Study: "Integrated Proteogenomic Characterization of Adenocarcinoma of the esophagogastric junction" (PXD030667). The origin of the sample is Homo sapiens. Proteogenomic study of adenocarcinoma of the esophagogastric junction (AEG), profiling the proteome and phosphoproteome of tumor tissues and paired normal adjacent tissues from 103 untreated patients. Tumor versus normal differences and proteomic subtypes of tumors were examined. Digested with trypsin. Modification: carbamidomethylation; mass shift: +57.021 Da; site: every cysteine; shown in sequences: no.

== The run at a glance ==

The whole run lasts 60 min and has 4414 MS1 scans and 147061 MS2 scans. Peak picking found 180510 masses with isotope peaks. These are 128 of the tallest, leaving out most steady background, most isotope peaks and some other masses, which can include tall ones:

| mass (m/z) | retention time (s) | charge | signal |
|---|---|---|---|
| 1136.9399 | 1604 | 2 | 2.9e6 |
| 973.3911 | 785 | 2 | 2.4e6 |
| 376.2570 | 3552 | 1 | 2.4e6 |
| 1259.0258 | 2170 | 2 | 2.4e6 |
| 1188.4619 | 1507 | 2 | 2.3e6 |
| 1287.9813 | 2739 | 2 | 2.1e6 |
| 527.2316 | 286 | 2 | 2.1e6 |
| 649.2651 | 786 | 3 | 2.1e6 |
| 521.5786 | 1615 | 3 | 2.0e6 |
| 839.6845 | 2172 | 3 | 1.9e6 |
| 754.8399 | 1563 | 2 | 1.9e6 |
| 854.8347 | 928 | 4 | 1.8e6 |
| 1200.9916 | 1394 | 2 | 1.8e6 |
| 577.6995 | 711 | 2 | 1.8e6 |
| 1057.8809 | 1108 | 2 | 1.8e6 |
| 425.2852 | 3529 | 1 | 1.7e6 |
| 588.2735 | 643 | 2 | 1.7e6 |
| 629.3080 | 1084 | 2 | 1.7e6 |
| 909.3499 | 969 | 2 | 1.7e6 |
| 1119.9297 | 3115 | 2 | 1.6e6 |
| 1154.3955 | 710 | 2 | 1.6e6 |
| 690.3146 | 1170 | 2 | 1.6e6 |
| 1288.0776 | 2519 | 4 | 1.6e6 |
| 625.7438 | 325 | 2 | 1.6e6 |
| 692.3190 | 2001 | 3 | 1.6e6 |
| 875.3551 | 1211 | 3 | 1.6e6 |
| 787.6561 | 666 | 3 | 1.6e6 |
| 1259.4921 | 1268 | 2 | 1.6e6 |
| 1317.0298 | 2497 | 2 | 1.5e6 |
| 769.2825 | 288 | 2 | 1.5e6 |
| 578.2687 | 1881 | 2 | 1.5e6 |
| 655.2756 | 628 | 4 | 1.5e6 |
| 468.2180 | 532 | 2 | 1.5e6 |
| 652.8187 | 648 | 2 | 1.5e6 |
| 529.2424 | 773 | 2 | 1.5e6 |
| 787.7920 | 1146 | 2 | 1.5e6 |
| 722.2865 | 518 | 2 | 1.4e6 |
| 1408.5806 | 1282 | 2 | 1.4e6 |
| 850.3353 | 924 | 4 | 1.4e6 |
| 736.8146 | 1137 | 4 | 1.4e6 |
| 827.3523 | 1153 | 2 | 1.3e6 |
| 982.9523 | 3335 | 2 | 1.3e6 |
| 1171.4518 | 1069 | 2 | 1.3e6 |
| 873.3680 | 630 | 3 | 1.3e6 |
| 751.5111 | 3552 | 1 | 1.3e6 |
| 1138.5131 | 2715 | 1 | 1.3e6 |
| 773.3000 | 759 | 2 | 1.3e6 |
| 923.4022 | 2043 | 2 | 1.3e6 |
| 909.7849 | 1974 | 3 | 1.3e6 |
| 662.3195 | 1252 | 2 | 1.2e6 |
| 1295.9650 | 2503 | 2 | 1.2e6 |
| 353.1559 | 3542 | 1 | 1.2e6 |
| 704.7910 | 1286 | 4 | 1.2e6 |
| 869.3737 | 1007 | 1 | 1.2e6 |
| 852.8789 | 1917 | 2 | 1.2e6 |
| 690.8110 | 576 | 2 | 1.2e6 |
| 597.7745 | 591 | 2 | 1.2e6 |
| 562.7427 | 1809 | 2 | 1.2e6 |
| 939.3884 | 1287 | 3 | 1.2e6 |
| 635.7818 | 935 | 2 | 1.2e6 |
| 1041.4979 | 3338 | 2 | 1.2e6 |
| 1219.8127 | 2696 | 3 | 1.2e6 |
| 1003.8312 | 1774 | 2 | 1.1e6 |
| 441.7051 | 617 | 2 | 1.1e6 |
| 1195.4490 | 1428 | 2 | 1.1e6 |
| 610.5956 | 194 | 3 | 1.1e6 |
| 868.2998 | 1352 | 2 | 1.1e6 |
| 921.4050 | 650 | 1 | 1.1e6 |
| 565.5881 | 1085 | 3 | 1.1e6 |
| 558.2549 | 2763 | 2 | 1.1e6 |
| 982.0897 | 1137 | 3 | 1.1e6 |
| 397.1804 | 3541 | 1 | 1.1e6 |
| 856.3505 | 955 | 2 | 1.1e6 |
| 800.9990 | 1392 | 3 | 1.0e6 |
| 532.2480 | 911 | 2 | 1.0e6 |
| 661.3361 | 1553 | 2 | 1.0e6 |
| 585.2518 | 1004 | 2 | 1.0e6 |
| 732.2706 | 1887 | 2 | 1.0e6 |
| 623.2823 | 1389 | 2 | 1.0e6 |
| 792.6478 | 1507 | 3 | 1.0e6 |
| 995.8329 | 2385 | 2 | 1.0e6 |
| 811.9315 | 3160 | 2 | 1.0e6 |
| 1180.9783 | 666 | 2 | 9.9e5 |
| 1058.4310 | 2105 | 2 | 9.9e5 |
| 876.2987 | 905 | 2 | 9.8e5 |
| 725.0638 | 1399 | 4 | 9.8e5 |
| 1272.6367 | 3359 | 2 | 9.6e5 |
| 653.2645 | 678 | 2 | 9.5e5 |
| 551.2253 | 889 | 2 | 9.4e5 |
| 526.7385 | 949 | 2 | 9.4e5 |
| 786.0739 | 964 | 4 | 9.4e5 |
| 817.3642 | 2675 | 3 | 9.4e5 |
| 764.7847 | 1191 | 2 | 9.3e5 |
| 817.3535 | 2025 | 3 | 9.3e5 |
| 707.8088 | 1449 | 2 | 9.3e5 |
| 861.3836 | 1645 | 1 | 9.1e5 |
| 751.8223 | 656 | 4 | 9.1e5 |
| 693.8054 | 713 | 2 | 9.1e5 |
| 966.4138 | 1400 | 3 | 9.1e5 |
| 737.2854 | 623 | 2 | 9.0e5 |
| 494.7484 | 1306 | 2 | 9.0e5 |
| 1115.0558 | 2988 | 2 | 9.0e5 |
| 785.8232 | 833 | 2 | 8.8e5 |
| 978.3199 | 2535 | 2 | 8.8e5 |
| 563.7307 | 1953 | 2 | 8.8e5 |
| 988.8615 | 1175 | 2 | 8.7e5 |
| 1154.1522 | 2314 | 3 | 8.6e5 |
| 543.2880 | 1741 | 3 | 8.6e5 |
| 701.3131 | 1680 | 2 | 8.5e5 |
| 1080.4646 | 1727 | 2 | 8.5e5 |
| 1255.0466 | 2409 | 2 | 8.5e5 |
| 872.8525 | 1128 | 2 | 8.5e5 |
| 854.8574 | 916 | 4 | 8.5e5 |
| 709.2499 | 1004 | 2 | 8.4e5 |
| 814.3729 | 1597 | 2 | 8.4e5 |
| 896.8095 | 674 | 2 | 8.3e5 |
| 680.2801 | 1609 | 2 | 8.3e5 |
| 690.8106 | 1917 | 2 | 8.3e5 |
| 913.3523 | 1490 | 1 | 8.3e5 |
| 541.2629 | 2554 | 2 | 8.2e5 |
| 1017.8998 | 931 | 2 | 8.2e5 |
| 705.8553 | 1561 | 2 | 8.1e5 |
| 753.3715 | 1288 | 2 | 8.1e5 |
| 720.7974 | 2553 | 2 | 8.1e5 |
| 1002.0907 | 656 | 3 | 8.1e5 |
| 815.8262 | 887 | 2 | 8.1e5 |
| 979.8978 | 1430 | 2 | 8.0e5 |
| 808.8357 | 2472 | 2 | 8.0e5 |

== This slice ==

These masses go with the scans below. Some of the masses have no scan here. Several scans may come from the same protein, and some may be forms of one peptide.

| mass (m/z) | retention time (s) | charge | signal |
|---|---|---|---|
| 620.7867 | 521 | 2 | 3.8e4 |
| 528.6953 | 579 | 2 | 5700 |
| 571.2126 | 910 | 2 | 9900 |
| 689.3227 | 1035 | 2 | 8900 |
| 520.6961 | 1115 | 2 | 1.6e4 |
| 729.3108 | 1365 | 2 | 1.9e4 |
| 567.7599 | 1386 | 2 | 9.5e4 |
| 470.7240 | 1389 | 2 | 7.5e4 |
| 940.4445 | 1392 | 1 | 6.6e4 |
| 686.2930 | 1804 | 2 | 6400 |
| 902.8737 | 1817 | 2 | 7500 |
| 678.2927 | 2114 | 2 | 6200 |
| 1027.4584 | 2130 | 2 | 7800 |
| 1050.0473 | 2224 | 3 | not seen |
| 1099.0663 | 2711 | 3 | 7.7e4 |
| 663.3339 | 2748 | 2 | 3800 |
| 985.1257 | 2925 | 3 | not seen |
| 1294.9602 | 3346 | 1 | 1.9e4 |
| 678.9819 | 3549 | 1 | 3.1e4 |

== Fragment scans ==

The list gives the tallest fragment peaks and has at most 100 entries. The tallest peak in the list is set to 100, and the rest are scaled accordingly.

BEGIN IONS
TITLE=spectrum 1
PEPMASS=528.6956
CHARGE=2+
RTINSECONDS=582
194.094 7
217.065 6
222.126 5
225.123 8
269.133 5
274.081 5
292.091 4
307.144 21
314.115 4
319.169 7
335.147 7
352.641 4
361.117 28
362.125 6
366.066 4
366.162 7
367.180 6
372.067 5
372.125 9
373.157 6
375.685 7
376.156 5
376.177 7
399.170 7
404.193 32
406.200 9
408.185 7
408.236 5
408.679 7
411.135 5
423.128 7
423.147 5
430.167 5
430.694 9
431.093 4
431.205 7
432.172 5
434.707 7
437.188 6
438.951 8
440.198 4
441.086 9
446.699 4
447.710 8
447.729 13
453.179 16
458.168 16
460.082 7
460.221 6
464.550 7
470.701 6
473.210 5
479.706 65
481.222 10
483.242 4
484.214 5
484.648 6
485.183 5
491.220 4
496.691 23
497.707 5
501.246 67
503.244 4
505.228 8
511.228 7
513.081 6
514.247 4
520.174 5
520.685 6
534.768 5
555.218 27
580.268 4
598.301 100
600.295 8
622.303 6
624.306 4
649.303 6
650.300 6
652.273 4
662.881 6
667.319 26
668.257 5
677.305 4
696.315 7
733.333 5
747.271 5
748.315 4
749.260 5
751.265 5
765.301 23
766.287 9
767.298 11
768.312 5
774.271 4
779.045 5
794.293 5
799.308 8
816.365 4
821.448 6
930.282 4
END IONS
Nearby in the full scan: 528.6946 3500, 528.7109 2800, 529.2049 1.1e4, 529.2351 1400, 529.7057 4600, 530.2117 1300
Top hit: SGM[Oxidation]S[Phospho]PPPCK - 0.99
Explained peaks: b(3)-18 at 274.081; b(3) at 292.091; y(2) at 307.144; b(4)-98 at 361.117; y(3) at 404.193; b(4)-18 at 441.086; y(8)-64(2+) at 453.179; b(5)-98 at 458.168; precursor-98(2+) at 479.706; y(4)-17 at 484.214; y(8)(2+) at 485.183; y(4) at 501.246; b(6)-98 at 555.218; y(5) at 598.301; b(7)-98 at 652.273; y(6)-98 at 667.319; y(6) at 765.301

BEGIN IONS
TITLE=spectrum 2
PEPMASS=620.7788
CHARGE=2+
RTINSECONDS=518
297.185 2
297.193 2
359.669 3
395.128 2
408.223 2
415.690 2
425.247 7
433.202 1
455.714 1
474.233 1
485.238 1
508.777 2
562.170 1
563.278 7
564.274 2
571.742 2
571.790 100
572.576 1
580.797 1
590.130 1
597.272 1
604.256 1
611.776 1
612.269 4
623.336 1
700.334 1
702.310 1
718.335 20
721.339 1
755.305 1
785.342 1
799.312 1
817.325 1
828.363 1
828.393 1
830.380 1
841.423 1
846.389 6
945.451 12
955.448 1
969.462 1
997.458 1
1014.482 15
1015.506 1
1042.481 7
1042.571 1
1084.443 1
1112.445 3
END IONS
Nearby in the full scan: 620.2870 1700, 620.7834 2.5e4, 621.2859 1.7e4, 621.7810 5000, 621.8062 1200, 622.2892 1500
Top hit: KS[Phospho]VQPTSEER - 0.99
Explained peaks: b(3)-98 at 297.193; y(6)(2+) at 359.669; S[Phospho]VQ internal at 395.128; b(4)-98 at 425.247; y(3) at 433.202; precursor-98(2+) at 571.790; y(5)-17 at 604.256; precursor-18(2+) at 611.776; precursor-17(2+) at 612.269; b(6)-98 at 623.336; y(6)-18 at 700.334; y(6) at 718.335; b(6) at 721.339; y(7)-18 at 828.393; y(7) at 846.389; y(8) at 945.451; y(9)-98 at 1014.482; y(9) at 1112.445

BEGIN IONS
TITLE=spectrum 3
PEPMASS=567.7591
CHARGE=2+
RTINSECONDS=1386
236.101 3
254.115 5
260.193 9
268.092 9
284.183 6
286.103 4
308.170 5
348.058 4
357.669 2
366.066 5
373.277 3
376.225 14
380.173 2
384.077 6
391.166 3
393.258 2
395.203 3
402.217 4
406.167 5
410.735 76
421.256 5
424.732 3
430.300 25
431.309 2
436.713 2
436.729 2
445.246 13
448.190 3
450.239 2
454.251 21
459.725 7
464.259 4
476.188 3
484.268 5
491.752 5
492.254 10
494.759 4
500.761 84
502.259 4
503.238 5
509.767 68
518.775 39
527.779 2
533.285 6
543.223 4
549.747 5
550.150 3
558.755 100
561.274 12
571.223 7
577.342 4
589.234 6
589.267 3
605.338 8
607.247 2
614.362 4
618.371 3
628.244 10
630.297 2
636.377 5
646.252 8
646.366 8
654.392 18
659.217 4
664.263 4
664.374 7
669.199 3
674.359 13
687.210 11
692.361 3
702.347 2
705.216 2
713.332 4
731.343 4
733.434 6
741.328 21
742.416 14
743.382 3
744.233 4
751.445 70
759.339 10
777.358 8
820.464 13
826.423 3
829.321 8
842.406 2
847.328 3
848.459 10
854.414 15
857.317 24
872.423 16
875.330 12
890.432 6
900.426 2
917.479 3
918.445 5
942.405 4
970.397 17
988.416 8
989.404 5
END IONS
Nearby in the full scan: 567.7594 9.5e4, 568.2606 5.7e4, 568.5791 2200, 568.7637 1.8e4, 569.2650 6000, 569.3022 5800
Top hit: ESS[Phospho]PSHGLLK - 0.99
Explained peaks: y(2) at 260.193; y(5)(2+) at 284.183; b(3)-98 at 286.103; HGL internal at 308.170; b(3)-18 at 366.066; y(3) at 373.277; y(7)(2+) at 376.225; b(3) at 384.077; SHGL internal at 395.203; y(8)-98(2+) at 410.735; HGLL internal at 421.256; y(4) at 430.300; y(9)-98(2+) at 454.251; y(8)(2+) at 459.725; PSHGL internal at 492.254; y(9)(2+) at 503.238; precursor-98(2+) at 518.775; b(5)-18 at 550.150; precursor-18(2+) at 558.755; PSHGLL internal at 605.338; b(6)-98 at 607.247; y(6)-18 at 636.377; y(6) at 654.392; b(7)-98 at 664.263; b(6)-18 at 687.210; b(6) at 705.216; y(7)-18 at 733.434; b(7)-18 at 744.233; y(7) at 751.445; b(8)-98 at 777.358; y(8)-98 at 820.464; a(8) at 847.328; b(8)-18 at 857.317; b(8) at 875.330; b(9)-98 at 890.432; y(8)-18 at 900.426; y(8) at 918.445; b(9)-18 at 970.397; b(9) at 988.416

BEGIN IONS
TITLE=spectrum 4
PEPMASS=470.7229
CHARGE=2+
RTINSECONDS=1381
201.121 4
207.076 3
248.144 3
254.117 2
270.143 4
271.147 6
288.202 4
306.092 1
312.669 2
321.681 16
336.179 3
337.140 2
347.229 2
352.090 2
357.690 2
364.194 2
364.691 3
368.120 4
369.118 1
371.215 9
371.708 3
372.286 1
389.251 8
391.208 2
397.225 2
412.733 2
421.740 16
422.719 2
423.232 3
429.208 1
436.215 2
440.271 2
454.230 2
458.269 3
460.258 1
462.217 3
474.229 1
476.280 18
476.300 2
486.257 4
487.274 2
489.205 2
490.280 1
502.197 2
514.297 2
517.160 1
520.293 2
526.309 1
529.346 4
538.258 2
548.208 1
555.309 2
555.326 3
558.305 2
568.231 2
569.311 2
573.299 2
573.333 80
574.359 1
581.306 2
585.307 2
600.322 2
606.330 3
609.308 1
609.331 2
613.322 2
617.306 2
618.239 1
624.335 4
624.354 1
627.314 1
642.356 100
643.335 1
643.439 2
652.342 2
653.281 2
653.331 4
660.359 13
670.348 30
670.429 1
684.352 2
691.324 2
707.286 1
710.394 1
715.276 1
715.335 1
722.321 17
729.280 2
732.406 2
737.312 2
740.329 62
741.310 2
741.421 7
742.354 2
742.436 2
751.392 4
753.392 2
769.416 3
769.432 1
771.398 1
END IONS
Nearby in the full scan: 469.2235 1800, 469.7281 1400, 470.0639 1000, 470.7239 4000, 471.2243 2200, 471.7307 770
Top hit: TVS[Phospho]PSTIR - 0.95
Explained peaks: b(2) at 201.121; b(3)-98 at 270.143; y(2) at 288.202; y(6)-98(2+) at 321.681; S[Phospho]PS internal at 352.090; b(3) at 368.120; y(7)-98(2+) at 371.215; y(3) at 389.251; precursor-98(2+) at 421.740; b(5)-98 at 454.230; y(4)-18 at 458.269; precursor-17(2+) at 462.217; y(4) at 476.280; y(5)-18 at 555.326; y(5) at 573.333; y(6)-98 at 642.356; y(6)-18 at 722.321; y(6) at 740.329; y(7)-98 at 741.421

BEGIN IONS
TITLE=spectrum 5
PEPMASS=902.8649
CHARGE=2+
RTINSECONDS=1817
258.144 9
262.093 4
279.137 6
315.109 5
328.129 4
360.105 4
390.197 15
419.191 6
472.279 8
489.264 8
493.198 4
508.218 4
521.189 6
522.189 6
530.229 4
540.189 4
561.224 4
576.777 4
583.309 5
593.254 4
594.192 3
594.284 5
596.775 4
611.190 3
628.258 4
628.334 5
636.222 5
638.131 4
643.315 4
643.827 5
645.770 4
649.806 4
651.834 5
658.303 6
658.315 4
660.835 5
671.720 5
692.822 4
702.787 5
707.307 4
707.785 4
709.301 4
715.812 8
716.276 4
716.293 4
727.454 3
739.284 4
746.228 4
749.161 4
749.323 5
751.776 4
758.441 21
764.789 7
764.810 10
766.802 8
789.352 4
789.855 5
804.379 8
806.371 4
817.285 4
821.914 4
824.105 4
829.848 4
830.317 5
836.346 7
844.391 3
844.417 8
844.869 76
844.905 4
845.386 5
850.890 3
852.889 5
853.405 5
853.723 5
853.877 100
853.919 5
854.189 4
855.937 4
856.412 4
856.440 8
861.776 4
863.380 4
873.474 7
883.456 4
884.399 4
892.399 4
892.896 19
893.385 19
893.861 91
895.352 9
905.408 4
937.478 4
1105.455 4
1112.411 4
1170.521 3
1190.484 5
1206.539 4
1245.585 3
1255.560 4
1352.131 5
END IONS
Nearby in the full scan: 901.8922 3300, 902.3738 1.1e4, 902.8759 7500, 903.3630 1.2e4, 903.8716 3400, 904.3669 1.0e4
Top hit: EFDEDS[Phospho]EDRLVNEK - 0.99
Explained peaks: y(2)-18 at 258.144; DED internal at 360.105; y(3) at 390.197; y(4) at 489.264; b(4) at 521.189; b(5) at 636.222; y(11)-98(2+) at 658.315; y(11)(2+) at 707.307; y(12)-98(2+) at 715.812; b(12)-98(2+) at 716.293; y(6) at 758.441; y(12)(2+) at 764.810; y(13)-98(2+) at 789.352; y(13)-98(2+) M+1 at 789.855; y(13)-17(2+) at 829.848; precursor-98(2+) at 853.877; y(7)-17 at 856.440; y(7) at 873.474; precursor-18(2+) at 893.861

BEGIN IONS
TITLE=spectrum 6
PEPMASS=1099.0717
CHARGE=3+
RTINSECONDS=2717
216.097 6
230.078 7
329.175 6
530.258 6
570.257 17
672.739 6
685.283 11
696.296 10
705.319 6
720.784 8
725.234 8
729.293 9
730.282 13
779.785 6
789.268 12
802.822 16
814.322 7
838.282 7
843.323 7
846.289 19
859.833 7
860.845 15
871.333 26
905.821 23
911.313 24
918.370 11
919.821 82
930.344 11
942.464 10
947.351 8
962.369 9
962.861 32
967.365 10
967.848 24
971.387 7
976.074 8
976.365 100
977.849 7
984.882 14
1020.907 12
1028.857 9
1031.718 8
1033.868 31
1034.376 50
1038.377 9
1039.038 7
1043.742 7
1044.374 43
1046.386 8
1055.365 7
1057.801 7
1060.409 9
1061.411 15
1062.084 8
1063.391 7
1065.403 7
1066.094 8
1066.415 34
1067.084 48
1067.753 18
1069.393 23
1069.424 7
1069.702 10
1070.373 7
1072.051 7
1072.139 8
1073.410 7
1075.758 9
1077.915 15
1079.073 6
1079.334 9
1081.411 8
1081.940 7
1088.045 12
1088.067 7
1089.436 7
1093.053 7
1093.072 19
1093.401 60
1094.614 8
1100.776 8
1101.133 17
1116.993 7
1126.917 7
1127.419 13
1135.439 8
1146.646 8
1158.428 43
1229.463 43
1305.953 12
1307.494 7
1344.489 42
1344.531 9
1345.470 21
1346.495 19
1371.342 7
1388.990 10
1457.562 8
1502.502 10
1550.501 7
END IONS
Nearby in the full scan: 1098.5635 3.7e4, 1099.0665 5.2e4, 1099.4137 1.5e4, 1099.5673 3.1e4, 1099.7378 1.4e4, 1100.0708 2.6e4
Top hit: SQLDDHPES[Phospho]DDEENFIDANDDEDM[Oxidation]EKF - 0.95
Explained peaks: b(2) at 216.097; ND internal at 230.078; b(3) at 329.175; y(4) at 570.257; y(11)(2+) at 672.739; y(5) at 685.283; b(6) at 696.296; y(12)-17(2+) at 720.784; y(12)(2+) at 729.293; b(13)(2+) at 789.268; y(13)(2+) at 802.822; y(6) at 814.322; b(14)(2+) at 846.289; y(14)(2+) at 859.833; b(15)-17(2+) at 911.313; b(15)(2+) at 919.821; b(16)-18(2+) at 967.365; b(16)-17(2+) at 967.848; b(16)(2+) at 976.365; b(17)-98(2+) at 984.882; b(17)(2+) at 1033.868; b(17)(2+) M+1 at 1034.376; y(8) at 1044.374; y(17)(2+) at 1046.386; b(18)-18(2+) at 1060.409; precursor-98(3+) at 1066.415; b(18)(2+) at 1069.393; precursor-18(3+) at 1093.072; precursor-17(3+) at 1093.401; y(9) at 1158.428; y(10) at 1229.463; b(22)(2+) at 1305.953; y(11) at 1344.489; y(12) at 1457.562

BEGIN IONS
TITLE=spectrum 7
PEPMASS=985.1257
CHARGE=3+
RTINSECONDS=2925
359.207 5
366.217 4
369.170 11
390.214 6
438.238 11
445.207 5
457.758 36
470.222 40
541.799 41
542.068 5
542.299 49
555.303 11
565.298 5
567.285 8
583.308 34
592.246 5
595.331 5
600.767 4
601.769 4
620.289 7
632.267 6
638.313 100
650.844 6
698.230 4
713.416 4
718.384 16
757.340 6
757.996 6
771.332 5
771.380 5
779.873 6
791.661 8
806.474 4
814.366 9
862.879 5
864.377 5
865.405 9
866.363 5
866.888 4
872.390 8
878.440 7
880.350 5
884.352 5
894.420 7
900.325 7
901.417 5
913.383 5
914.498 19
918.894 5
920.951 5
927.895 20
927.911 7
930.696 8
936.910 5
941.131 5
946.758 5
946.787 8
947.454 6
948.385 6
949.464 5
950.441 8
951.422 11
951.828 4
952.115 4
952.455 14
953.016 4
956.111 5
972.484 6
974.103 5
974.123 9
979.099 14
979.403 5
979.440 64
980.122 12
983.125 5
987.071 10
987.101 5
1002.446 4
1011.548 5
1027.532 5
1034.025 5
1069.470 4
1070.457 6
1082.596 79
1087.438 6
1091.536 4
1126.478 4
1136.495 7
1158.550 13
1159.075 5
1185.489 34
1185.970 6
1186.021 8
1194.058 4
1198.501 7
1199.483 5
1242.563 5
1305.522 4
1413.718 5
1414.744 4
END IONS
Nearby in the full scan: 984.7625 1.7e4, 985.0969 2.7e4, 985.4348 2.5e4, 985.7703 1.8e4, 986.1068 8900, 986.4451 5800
Top hit: PAEAPTAPS[Phospho]PAQTLENSEPAPVSQLQSR - 0.90
Explained peaks: b(4) at 369.170; y(3) at 390.214; y(8)(2+) at 457.758; y(10)(2+) at 541.799; y(10)(2+) M+1 at 542.299; b(6) at 567.285; b(7) at 638.313; y(6) at 718.384; y(14)(2+) at 771.380; y(16)(2+) at 878.440; b(9)-18 at 884.352; y(8) at 914.498; b(11)-98 at 972.484; b(11) at 1070.457; y(10) at 1082.596; y(21)(2+) at 1158.550; y(22)(2+) at 1194.058; b(12) at 1198.501

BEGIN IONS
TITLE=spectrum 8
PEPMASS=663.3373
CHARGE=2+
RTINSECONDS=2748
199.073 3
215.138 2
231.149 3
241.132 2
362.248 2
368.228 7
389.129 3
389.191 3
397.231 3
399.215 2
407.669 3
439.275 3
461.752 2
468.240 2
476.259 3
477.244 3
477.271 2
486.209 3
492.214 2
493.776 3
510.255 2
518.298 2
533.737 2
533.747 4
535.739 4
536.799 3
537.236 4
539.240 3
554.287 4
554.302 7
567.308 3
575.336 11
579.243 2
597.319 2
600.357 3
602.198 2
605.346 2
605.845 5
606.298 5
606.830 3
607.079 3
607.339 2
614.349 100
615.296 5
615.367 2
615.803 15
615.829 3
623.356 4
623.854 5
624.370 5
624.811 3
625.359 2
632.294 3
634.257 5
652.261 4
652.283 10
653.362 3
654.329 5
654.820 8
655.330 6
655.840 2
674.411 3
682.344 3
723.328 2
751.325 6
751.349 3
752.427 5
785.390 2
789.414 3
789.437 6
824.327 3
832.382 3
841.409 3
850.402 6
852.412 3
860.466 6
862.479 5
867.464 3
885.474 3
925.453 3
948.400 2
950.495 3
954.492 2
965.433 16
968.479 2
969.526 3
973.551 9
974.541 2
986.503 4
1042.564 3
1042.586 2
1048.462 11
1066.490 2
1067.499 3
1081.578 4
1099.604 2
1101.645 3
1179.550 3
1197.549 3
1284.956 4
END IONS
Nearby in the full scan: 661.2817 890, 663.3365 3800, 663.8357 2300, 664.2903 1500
Top hit: KGS[Phospho]LADVVDTLK - 0.99
Explained peaks: TL internal at 215.138; b(4)-98 at 368.228; b(5)-98 at 439.275; b(10)(2+) at 533.747; b(5) at 537.236; b(6)-98 at 554.287; y(5) at 575.336; precursor-98(2+) at 614.349; b(6)-18 at 634.257; b(6) at 652.261; b(7)-98 at 653.362; precursor-18(2+) at 654.329; precursor-17(2+) at 654.820; y(6) at 674.411; b(7) at 751.349; b(8)-98 at 752.427; y(7) at 789.437; b(8)-18 at 832.382; b(8) at 850.402; y(8) at 860.466; b(9)-98 at 867.464; b(9)-17 at 948.400; b(9) at 965.433; y(9) at 973.551; y(10)-98 at 1042.586; b(10)-18 at 1048.462; b(10) at 1066.490; b(11)-98 at 1081.578; y(11)-98 at 1099.604; b(11) at 1179.550; y(11) at 1197.549

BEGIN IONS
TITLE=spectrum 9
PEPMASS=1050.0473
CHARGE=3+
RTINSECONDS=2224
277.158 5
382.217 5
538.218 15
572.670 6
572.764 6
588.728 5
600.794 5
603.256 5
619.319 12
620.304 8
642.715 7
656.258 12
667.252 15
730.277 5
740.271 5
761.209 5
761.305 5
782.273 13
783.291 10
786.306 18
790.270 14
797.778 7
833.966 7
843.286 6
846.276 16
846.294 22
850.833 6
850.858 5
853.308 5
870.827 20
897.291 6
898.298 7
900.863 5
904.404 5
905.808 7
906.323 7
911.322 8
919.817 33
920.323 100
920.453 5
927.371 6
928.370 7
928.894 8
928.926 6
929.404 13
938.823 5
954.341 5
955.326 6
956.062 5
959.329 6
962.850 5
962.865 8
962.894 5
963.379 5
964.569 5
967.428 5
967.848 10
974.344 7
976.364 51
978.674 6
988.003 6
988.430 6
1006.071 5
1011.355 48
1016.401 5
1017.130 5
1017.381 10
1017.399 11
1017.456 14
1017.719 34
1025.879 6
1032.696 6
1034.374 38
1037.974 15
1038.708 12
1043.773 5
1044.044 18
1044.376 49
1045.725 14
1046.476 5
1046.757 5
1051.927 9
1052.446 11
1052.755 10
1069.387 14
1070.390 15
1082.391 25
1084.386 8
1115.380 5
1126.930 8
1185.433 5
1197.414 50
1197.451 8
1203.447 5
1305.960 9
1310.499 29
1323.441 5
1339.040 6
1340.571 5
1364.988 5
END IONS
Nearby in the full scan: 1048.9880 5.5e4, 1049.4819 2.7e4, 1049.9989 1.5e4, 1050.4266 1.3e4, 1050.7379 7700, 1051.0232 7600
Against scan 6, the neutral mass is about 147.07 Da lighter. Recurring here: scan 6's b(14)(2+), b(15)(2+), b(16)(2+), b(18)(2+) and b(22)(2+). Moved by the same mass: that scan's y(5) to 538.218 (y(4) here), y(6) to 667.252 (y(5) here), y(9) to 1011.355 (y(8) here), y(10) to 1082.391 (y(9) here), y(11) to 1197.414 (y(10) here).
Top hit: S[Phospho]QLDDHPESDDEENFIDANDDEDM[Oxidation]EK - 0.85 or SQLDDHPES[Phospho]DDEENFIDANDDEDM[Oxidation]EK - 0.05
Explained peaks (first sequence): y(4) at 538.218; y(5)-64 at 603.256; y(5) at 667.252; b(13)-98(2+) at 740.271; y(6) at 782.273; y(13)(2+) at 786.306; b(14)(2+) at 846.294; y(14)(2+) at 850.833; b(15)-98(2+) at 870.827; b(15)-17(2+) at 911.322; b(15)(2+) at 919.817; b(16)-98(2+) at 927.371; b(16)-17(2+) at 967.848; b(16)(2+) at 976.364; y(8) at 1011.355; precursor-98(3+) at 1017.399; precursor-18(3+) at 1044.044; precursor-17(3+) at 1044.376; b(18)(2+) at 1069.387; y(9) at 1082.391; y(10) at 1197.414; b(22)(2+) at 1305.960; y(11) at 1310.499

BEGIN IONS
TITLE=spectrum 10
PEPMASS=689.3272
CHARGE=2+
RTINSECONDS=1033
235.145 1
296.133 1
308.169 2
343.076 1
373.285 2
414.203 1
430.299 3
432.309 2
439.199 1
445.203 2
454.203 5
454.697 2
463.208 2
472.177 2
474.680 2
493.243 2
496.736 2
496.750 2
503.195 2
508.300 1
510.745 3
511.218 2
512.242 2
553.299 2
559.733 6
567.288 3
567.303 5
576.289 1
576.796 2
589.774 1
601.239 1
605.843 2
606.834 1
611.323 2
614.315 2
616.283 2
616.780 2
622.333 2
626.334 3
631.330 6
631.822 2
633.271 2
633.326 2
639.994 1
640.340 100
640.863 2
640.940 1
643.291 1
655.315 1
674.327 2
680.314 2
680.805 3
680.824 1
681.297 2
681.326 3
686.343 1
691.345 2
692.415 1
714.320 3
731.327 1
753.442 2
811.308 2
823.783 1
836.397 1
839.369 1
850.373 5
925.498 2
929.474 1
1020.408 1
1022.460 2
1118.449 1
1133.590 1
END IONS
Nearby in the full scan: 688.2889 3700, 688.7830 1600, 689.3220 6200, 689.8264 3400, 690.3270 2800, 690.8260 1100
Relative to scan 3, the neutral mass is about 243.14 Da heavier. Shared peaks include that scan's y(3) and y(4). Shifted by that mass: scan 3's b(8) to 1118.449 (b(10) here).
Top hit: S[Phospho]RESSPSHGLLK - 0.80 or SRESS[Phospho]PSHGLLK - 0.10 or SRESSPS[Phospho]HGLLK - 0.05 or SRES[Phospho]SPSHGLLK - 0.05
Explained peaks (first sequence): HGL internal at 308.169; y(3) at 373.285; y(4) at 430.299; b(9)-98(2+) at 454.203; b(8)(2+) at 474.680; b(9)(2+) at 503.195; b(10)-98(2+) at 510.745; b(10)(2+) at 559.733; b(11)-98(2+) at 567.288; b(11)(2+) at 616.283; b(11)(2+) M+1 at 616.780; precursor-98(2+) at 640.340; precursor-18(2+) at 680.314; precursor-17(2+) at 680.824; b(7) at 811.308; b(8)-98 at 850.373; y(9) at 925.498; b(10) at 1118.449; b(11)-98 at 1133.590

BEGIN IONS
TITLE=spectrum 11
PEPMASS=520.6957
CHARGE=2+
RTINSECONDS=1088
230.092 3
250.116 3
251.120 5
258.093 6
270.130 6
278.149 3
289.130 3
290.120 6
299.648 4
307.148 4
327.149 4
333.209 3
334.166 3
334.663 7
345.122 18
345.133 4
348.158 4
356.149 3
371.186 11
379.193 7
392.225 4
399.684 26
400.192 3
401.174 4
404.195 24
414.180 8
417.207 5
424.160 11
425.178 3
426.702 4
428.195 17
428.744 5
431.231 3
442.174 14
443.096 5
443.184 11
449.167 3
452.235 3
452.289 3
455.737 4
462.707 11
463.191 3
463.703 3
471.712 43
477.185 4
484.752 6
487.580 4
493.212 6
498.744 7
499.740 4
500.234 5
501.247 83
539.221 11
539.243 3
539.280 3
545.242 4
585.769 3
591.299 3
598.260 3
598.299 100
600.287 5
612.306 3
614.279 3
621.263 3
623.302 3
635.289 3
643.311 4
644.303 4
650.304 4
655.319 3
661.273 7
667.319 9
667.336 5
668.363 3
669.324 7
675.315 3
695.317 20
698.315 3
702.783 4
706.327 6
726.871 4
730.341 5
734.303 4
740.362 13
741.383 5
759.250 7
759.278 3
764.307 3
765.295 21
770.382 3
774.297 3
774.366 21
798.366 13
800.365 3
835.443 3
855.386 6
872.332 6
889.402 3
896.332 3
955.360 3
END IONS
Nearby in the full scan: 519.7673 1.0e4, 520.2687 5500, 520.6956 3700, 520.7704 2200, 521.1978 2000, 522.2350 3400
Against scan 1, this peptide measures about 16.00 Da lighter. Recurring here: that scan's y(2), y(3), y(4), y(5) and y(6). Moved by the same mass, divided by the ion's charge: that scan's y(8)(2+) to 477.185.
Top hit: SGMS[Phospho]PPPCK - 0.99
Explained peaks: b(3)-18 at 258.093; y(2)-18 at 289.130; y(2)-17 at 290.120; y(2) at 307.148; y(6)-98(2+) at 334.166; b(4)-98 at 345.122; y(7)-98(2+) at 399.684; y(3) at 404.195; y(8)-98(2+) at 428.195; b(5)-98 at 442.174; b(4) at 443.096; precursor-98(2+) at 471.712; y(8)(2+) at 477.185; y(4) at 501.247; b(6)-98 at 539.221; y(5) at 598.299; y(6)-98 at 667.319; y(6) at 765.295; y(7)-98 at 798.366; y(8)-98 at 855.386; y(7) at 896.332

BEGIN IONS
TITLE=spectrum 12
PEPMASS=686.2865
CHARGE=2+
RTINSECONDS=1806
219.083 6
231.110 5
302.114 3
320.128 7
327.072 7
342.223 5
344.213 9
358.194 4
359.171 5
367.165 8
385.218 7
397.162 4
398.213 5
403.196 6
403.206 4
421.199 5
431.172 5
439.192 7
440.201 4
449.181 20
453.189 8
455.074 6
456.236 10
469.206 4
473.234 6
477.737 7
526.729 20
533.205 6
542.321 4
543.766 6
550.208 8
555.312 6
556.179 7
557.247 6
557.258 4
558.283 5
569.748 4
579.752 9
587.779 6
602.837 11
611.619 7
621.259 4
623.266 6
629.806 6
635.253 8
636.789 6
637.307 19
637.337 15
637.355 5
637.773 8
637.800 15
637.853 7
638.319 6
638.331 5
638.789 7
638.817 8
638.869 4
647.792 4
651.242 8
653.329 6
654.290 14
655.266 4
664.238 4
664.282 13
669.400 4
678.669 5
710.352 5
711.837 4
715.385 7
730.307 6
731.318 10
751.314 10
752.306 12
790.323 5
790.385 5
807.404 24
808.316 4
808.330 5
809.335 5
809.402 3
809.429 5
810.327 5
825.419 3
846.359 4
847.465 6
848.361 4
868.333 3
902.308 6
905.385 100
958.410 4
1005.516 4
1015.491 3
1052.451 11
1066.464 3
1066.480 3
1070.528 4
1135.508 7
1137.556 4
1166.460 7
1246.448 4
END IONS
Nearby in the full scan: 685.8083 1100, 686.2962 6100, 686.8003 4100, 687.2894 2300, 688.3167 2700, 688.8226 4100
Top hit: M[Oxidation]ATFPGPGSS[Phospho]PAR - 0.70 or M[Oxidation]ATFPGPGS[Phospho]SPAR - 0.20
Explained peaks (first sequence): b(2) at 219.083; b(3)-18 at 302.114; b(3) at 320.128; b(4)-64 at 403.196; b(4)-18 at 449.181; y(9)(2+) at 453.189; y(10)-98(2+) at 477.737; y(10)(2+) at 526.729; b(6) at 621.259; precursor-98(2+) at 637.307; y(7)-98 at 653.329; precursor-64(2+) at 654.290; y(8)-98 at 710.352; y(7) at 751.314; y(8)-18 at 790.323; y(9)-98 at 807.404; y(8) at 808.330; y(8) M+1 at 809.335; y(9) at 905.385; y(10) at 1052.451; y(11)-18 at 1135.508

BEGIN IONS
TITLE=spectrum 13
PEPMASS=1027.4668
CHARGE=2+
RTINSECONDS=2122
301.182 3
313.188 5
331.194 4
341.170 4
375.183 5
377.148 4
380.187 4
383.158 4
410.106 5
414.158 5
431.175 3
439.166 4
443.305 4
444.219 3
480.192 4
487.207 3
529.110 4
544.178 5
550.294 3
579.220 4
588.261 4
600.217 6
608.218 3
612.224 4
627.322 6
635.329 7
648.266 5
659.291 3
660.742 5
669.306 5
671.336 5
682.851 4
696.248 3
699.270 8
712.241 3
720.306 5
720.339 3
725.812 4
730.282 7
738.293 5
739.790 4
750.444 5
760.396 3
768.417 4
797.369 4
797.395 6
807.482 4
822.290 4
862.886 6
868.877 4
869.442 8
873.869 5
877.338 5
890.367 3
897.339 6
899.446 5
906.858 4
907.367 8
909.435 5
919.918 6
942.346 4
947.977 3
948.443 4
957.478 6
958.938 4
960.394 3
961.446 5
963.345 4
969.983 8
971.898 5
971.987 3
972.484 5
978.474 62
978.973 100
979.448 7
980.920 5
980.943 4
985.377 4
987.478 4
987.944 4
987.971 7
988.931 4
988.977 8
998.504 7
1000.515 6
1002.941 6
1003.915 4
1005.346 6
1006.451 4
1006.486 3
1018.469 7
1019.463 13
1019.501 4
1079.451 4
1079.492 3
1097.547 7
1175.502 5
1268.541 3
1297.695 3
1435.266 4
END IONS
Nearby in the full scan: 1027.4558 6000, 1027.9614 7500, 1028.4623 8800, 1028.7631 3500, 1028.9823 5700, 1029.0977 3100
Top hit: RS[Phospho]FEVEEVETPNSTPPR - 0.30
Explained peaks: b(4) at 600.217; y(12)-18(2+) at 669.306; y(6) at 671.336; b(5) at 699.270; y(8) at 869.442; precursor-98(2+) at 978.474; precursor-98(2+) M+1 at 978.973; y(9) at 998.504; precursor-18(2+) at 1018.469; y(10) at 1097.547; b(10)-18 at 1268.541

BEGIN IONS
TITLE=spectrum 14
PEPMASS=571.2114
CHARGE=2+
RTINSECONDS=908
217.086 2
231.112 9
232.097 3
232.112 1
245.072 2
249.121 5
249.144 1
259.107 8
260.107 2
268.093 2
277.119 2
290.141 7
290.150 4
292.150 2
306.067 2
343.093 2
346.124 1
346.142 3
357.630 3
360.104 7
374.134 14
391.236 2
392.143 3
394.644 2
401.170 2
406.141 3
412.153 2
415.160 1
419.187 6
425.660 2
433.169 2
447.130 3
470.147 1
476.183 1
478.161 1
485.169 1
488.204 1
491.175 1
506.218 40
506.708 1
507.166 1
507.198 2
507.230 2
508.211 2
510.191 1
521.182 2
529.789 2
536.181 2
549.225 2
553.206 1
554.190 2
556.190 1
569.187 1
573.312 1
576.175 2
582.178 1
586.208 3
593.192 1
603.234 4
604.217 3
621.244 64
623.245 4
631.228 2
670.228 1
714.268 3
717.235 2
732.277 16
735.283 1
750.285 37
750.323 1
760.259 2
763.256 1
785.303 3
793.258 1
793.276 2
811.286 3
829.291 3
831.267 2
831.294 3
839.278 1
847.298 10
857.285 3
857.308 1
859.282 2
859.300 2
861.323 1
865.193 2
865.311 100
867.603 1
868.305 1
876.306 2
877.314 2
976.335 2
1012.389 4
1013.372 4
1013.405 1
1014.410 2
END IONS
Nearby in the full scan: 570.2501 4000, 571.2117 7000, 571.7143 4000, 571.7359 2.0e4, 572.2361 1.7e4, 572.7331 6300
Top hit: EFDEDSEDR - 0.99
Explained peaks: a(2) at 249.121; b(2)-18 at 259.107; b(2) at 277.119; DED internal at 360.104; b(3)-18 at 374.134; b(3) at 392.143; y(3) at 419.187; y(4)-18 at 488.204; y(4) at 506.218; FDED internal at 507.166; b(4) at 521.182; y(5)-18 at 603.234; y(5)-17 at 604.217; y(5) at 621.244; y(6)-18 at 732.277; y(6) at 750.285; y(7)-18 at 847.298; y(7) at 865.311; y(8) at 1012.389

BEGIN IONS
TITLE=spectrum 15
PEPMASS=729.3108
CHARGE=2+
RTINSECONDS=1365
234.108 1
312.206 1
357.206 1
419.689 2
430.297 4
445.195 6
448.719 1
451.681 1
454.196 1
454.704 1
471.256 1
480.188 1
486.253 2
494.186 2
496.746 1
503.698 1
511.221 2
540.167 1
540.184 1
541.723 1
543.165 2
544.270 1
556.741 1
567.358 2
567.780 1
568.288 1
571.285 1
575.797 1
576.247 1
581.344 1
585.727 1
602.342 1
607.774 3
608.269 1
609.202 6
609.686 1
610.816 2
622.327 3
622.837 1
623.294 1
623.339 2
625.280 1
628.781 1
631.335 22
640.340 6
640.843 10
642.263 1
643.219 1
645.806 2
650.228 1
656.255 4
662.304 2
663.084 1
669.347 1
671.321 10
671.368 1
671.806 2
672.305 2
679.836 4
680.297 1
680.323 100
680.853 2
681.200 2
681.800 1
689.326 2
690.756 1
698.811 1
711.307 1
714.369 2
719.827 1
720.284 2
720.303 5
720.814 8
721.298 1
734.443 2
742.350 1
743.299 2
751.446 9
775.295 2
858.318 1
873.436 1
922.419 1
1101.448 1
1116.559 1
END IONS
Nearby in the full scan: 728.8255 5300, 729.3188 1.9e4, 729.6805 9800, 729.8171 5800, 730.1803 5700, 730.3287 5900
Top hit: S[Phospho]RESS[Phospho]PSHGLLK - 0.80 or SRES[Phospho]S[Phospho]PSHGLLK - 0.10 or S[Phospho]RES[Phospho]SPSHGLLK - 0.05
Explained peaks (first sequence): y(4) at 430.297; b(9)-98(2+) at 494.186; b(4) at 540.184; b(9)(2+) at 543.165; y(5) at 567.358; b(5)-98 at 609.202; y(11)(2+) at 645.806; b(11)(2+) at 656.255; precursor-98(2+) at 680.323; precursor-18(2+) at 720.303; precursor-17(2+) at 720.814; y(7) at 751.446

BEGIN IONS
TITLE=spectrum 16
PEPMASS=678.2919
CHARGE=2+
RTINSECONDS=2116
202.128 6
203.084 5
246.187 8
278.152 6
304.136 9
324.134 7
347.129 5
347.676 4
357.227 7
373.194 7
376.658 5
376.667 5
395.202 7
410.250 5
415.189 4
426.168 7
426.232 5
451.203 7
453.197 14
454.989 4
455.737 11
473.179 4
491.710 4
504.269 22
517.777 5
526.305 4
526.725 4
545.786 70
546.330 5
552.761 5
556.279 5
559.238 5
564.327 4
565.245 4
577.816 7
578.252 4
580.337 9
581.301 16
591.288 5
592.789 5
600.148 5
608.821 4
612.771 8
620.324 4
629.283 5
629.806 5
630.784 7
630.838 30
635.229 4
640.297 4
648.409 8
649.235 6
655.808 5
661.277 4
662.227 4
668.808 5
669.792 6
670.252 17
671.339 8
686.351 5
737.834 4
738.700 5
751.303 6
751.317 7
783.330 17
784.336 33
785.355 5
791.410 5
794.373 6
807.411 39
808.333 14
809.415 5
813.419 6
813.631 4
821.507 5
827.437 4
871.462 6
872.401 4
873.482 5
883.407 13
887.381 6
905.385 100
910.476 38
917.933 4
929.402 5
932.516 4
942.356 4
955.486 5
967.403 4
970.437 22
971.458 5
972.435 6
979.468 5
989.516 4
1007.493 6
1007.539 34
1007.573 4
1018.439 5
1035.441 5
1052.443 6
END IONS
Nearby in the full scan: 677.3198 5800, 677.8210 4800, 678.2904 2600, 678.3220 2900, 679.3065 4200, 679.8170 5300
Top hit: MATFPGPGSS[Phospho]PAR - 0.80 or MATFPGPGS[Phospho]SPAR - 0.15
Explained peaks (first sequence): b(2) at 203.084; b(3) at 304.136; b(4) at 451.203; y(9)(2+) at 453.197; y(10)(2+) at 526.725; y(6)-98 at 556.279; y(12)(2+) at 612.771; precursor-17(2+) at 669.792; y(7) at 751.317; y(9)-98 at 807.411; y(8) at 808.333; y(9)-18 at 887.381; y(9) at 905.385; y(10)-17 at 1035.441; y(10) at 1052.443

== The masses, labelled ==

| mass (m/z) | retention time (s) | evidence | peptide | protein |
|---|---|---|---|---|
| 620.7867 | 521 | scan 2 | KS[Phospho]VQPTSEER | SEPTIN9 |
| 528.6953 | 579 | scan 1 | SGM[Oxidation]S[Phospho]PPPCK | ESRP2 |
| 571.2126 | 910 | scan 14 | EFDEDSEDR | SEPTIN9 |
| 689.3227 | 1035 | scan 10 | S[Phospho]RESSPSHGLLK (site uncertain) | VCPIP1 |
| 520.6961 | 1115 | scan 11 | SGMS[Phospho]PPPCK | ESRP2 |
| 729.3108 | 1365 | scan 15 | S[Phospho]RESS[Phospho]PSHGLLK (site uncertain) | VCPIP1 |
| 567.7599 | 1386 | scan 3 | ESS[Phospho]PSHGLLK | VCPIP1 |
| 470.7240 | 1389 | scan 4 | TVS[Phospho]PSTIR | VCPIP1 |
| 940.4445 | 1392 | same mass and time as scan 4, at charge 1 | TVS[Phospho]PSTIR | VCPIP1 |
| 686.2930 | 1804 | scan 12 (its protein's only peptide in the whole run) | M[Oxidation]ATFPGPGSS[Phospho]PAR (site uncertain) | IRAK2 (rests on one peptide) |
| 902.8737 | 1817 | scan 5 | EFDEDS[Phospho]EDRLVNEK | SEPTIN9 |
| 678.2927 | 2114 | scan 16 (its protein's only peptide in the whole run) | MATFPGPGSS[Phospho]PAR (site uncertain) | IRAK2 (rests on one peptide) |
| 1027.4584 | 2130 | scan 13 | RS[Phospho]FEVEEVETPNSTPPR (only a guess) | SEPTIN9, if the peptide is right |
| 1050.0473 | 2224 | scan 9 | S[Phospho]QLDDHPESDDEENFIDANDDEDM[Oxidation]EK (site uncertain) | CEBPZ |
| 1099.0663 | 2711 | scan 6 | SQLDDHPES[Phospho]DDEENFIDANDDEDM[Oxidation]EKF | CEBPZ |
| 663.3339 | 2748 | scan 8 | KGS[Phospho]LADVVDTLK | SOX6 (or a close relative) |
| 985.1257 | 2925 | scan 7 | PAEAPTAPS[Phospho]PAQTLENSEPAPVSQLQSR | SEPTIN9 |
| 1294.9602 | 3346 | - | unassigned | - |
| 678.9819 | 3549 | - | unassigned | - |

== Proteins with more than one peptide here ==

- Scans 2, 5, 7 and 14: 4 peptides of Septin-9 (SEPTIN9, Q9UHD8). These scans cover residues 195-222, 326-335 and 477-490 of its 586 residues. Scan 13 may belong here too.
- Scans 3, 4, 10 and 15: 3 peptides of Deubiquitinating protein VCPIP1 (VCPIP1, Q96JH7). These scans cover residues 745-752 and 994-1005 of its 1222 residues.
- Scans 6 and 9: 2 peptides of CCAAT/enhancer-binding protein zeta (CEBPZ, Q03701). These scans cover residues 621-647 of its 1054 residues.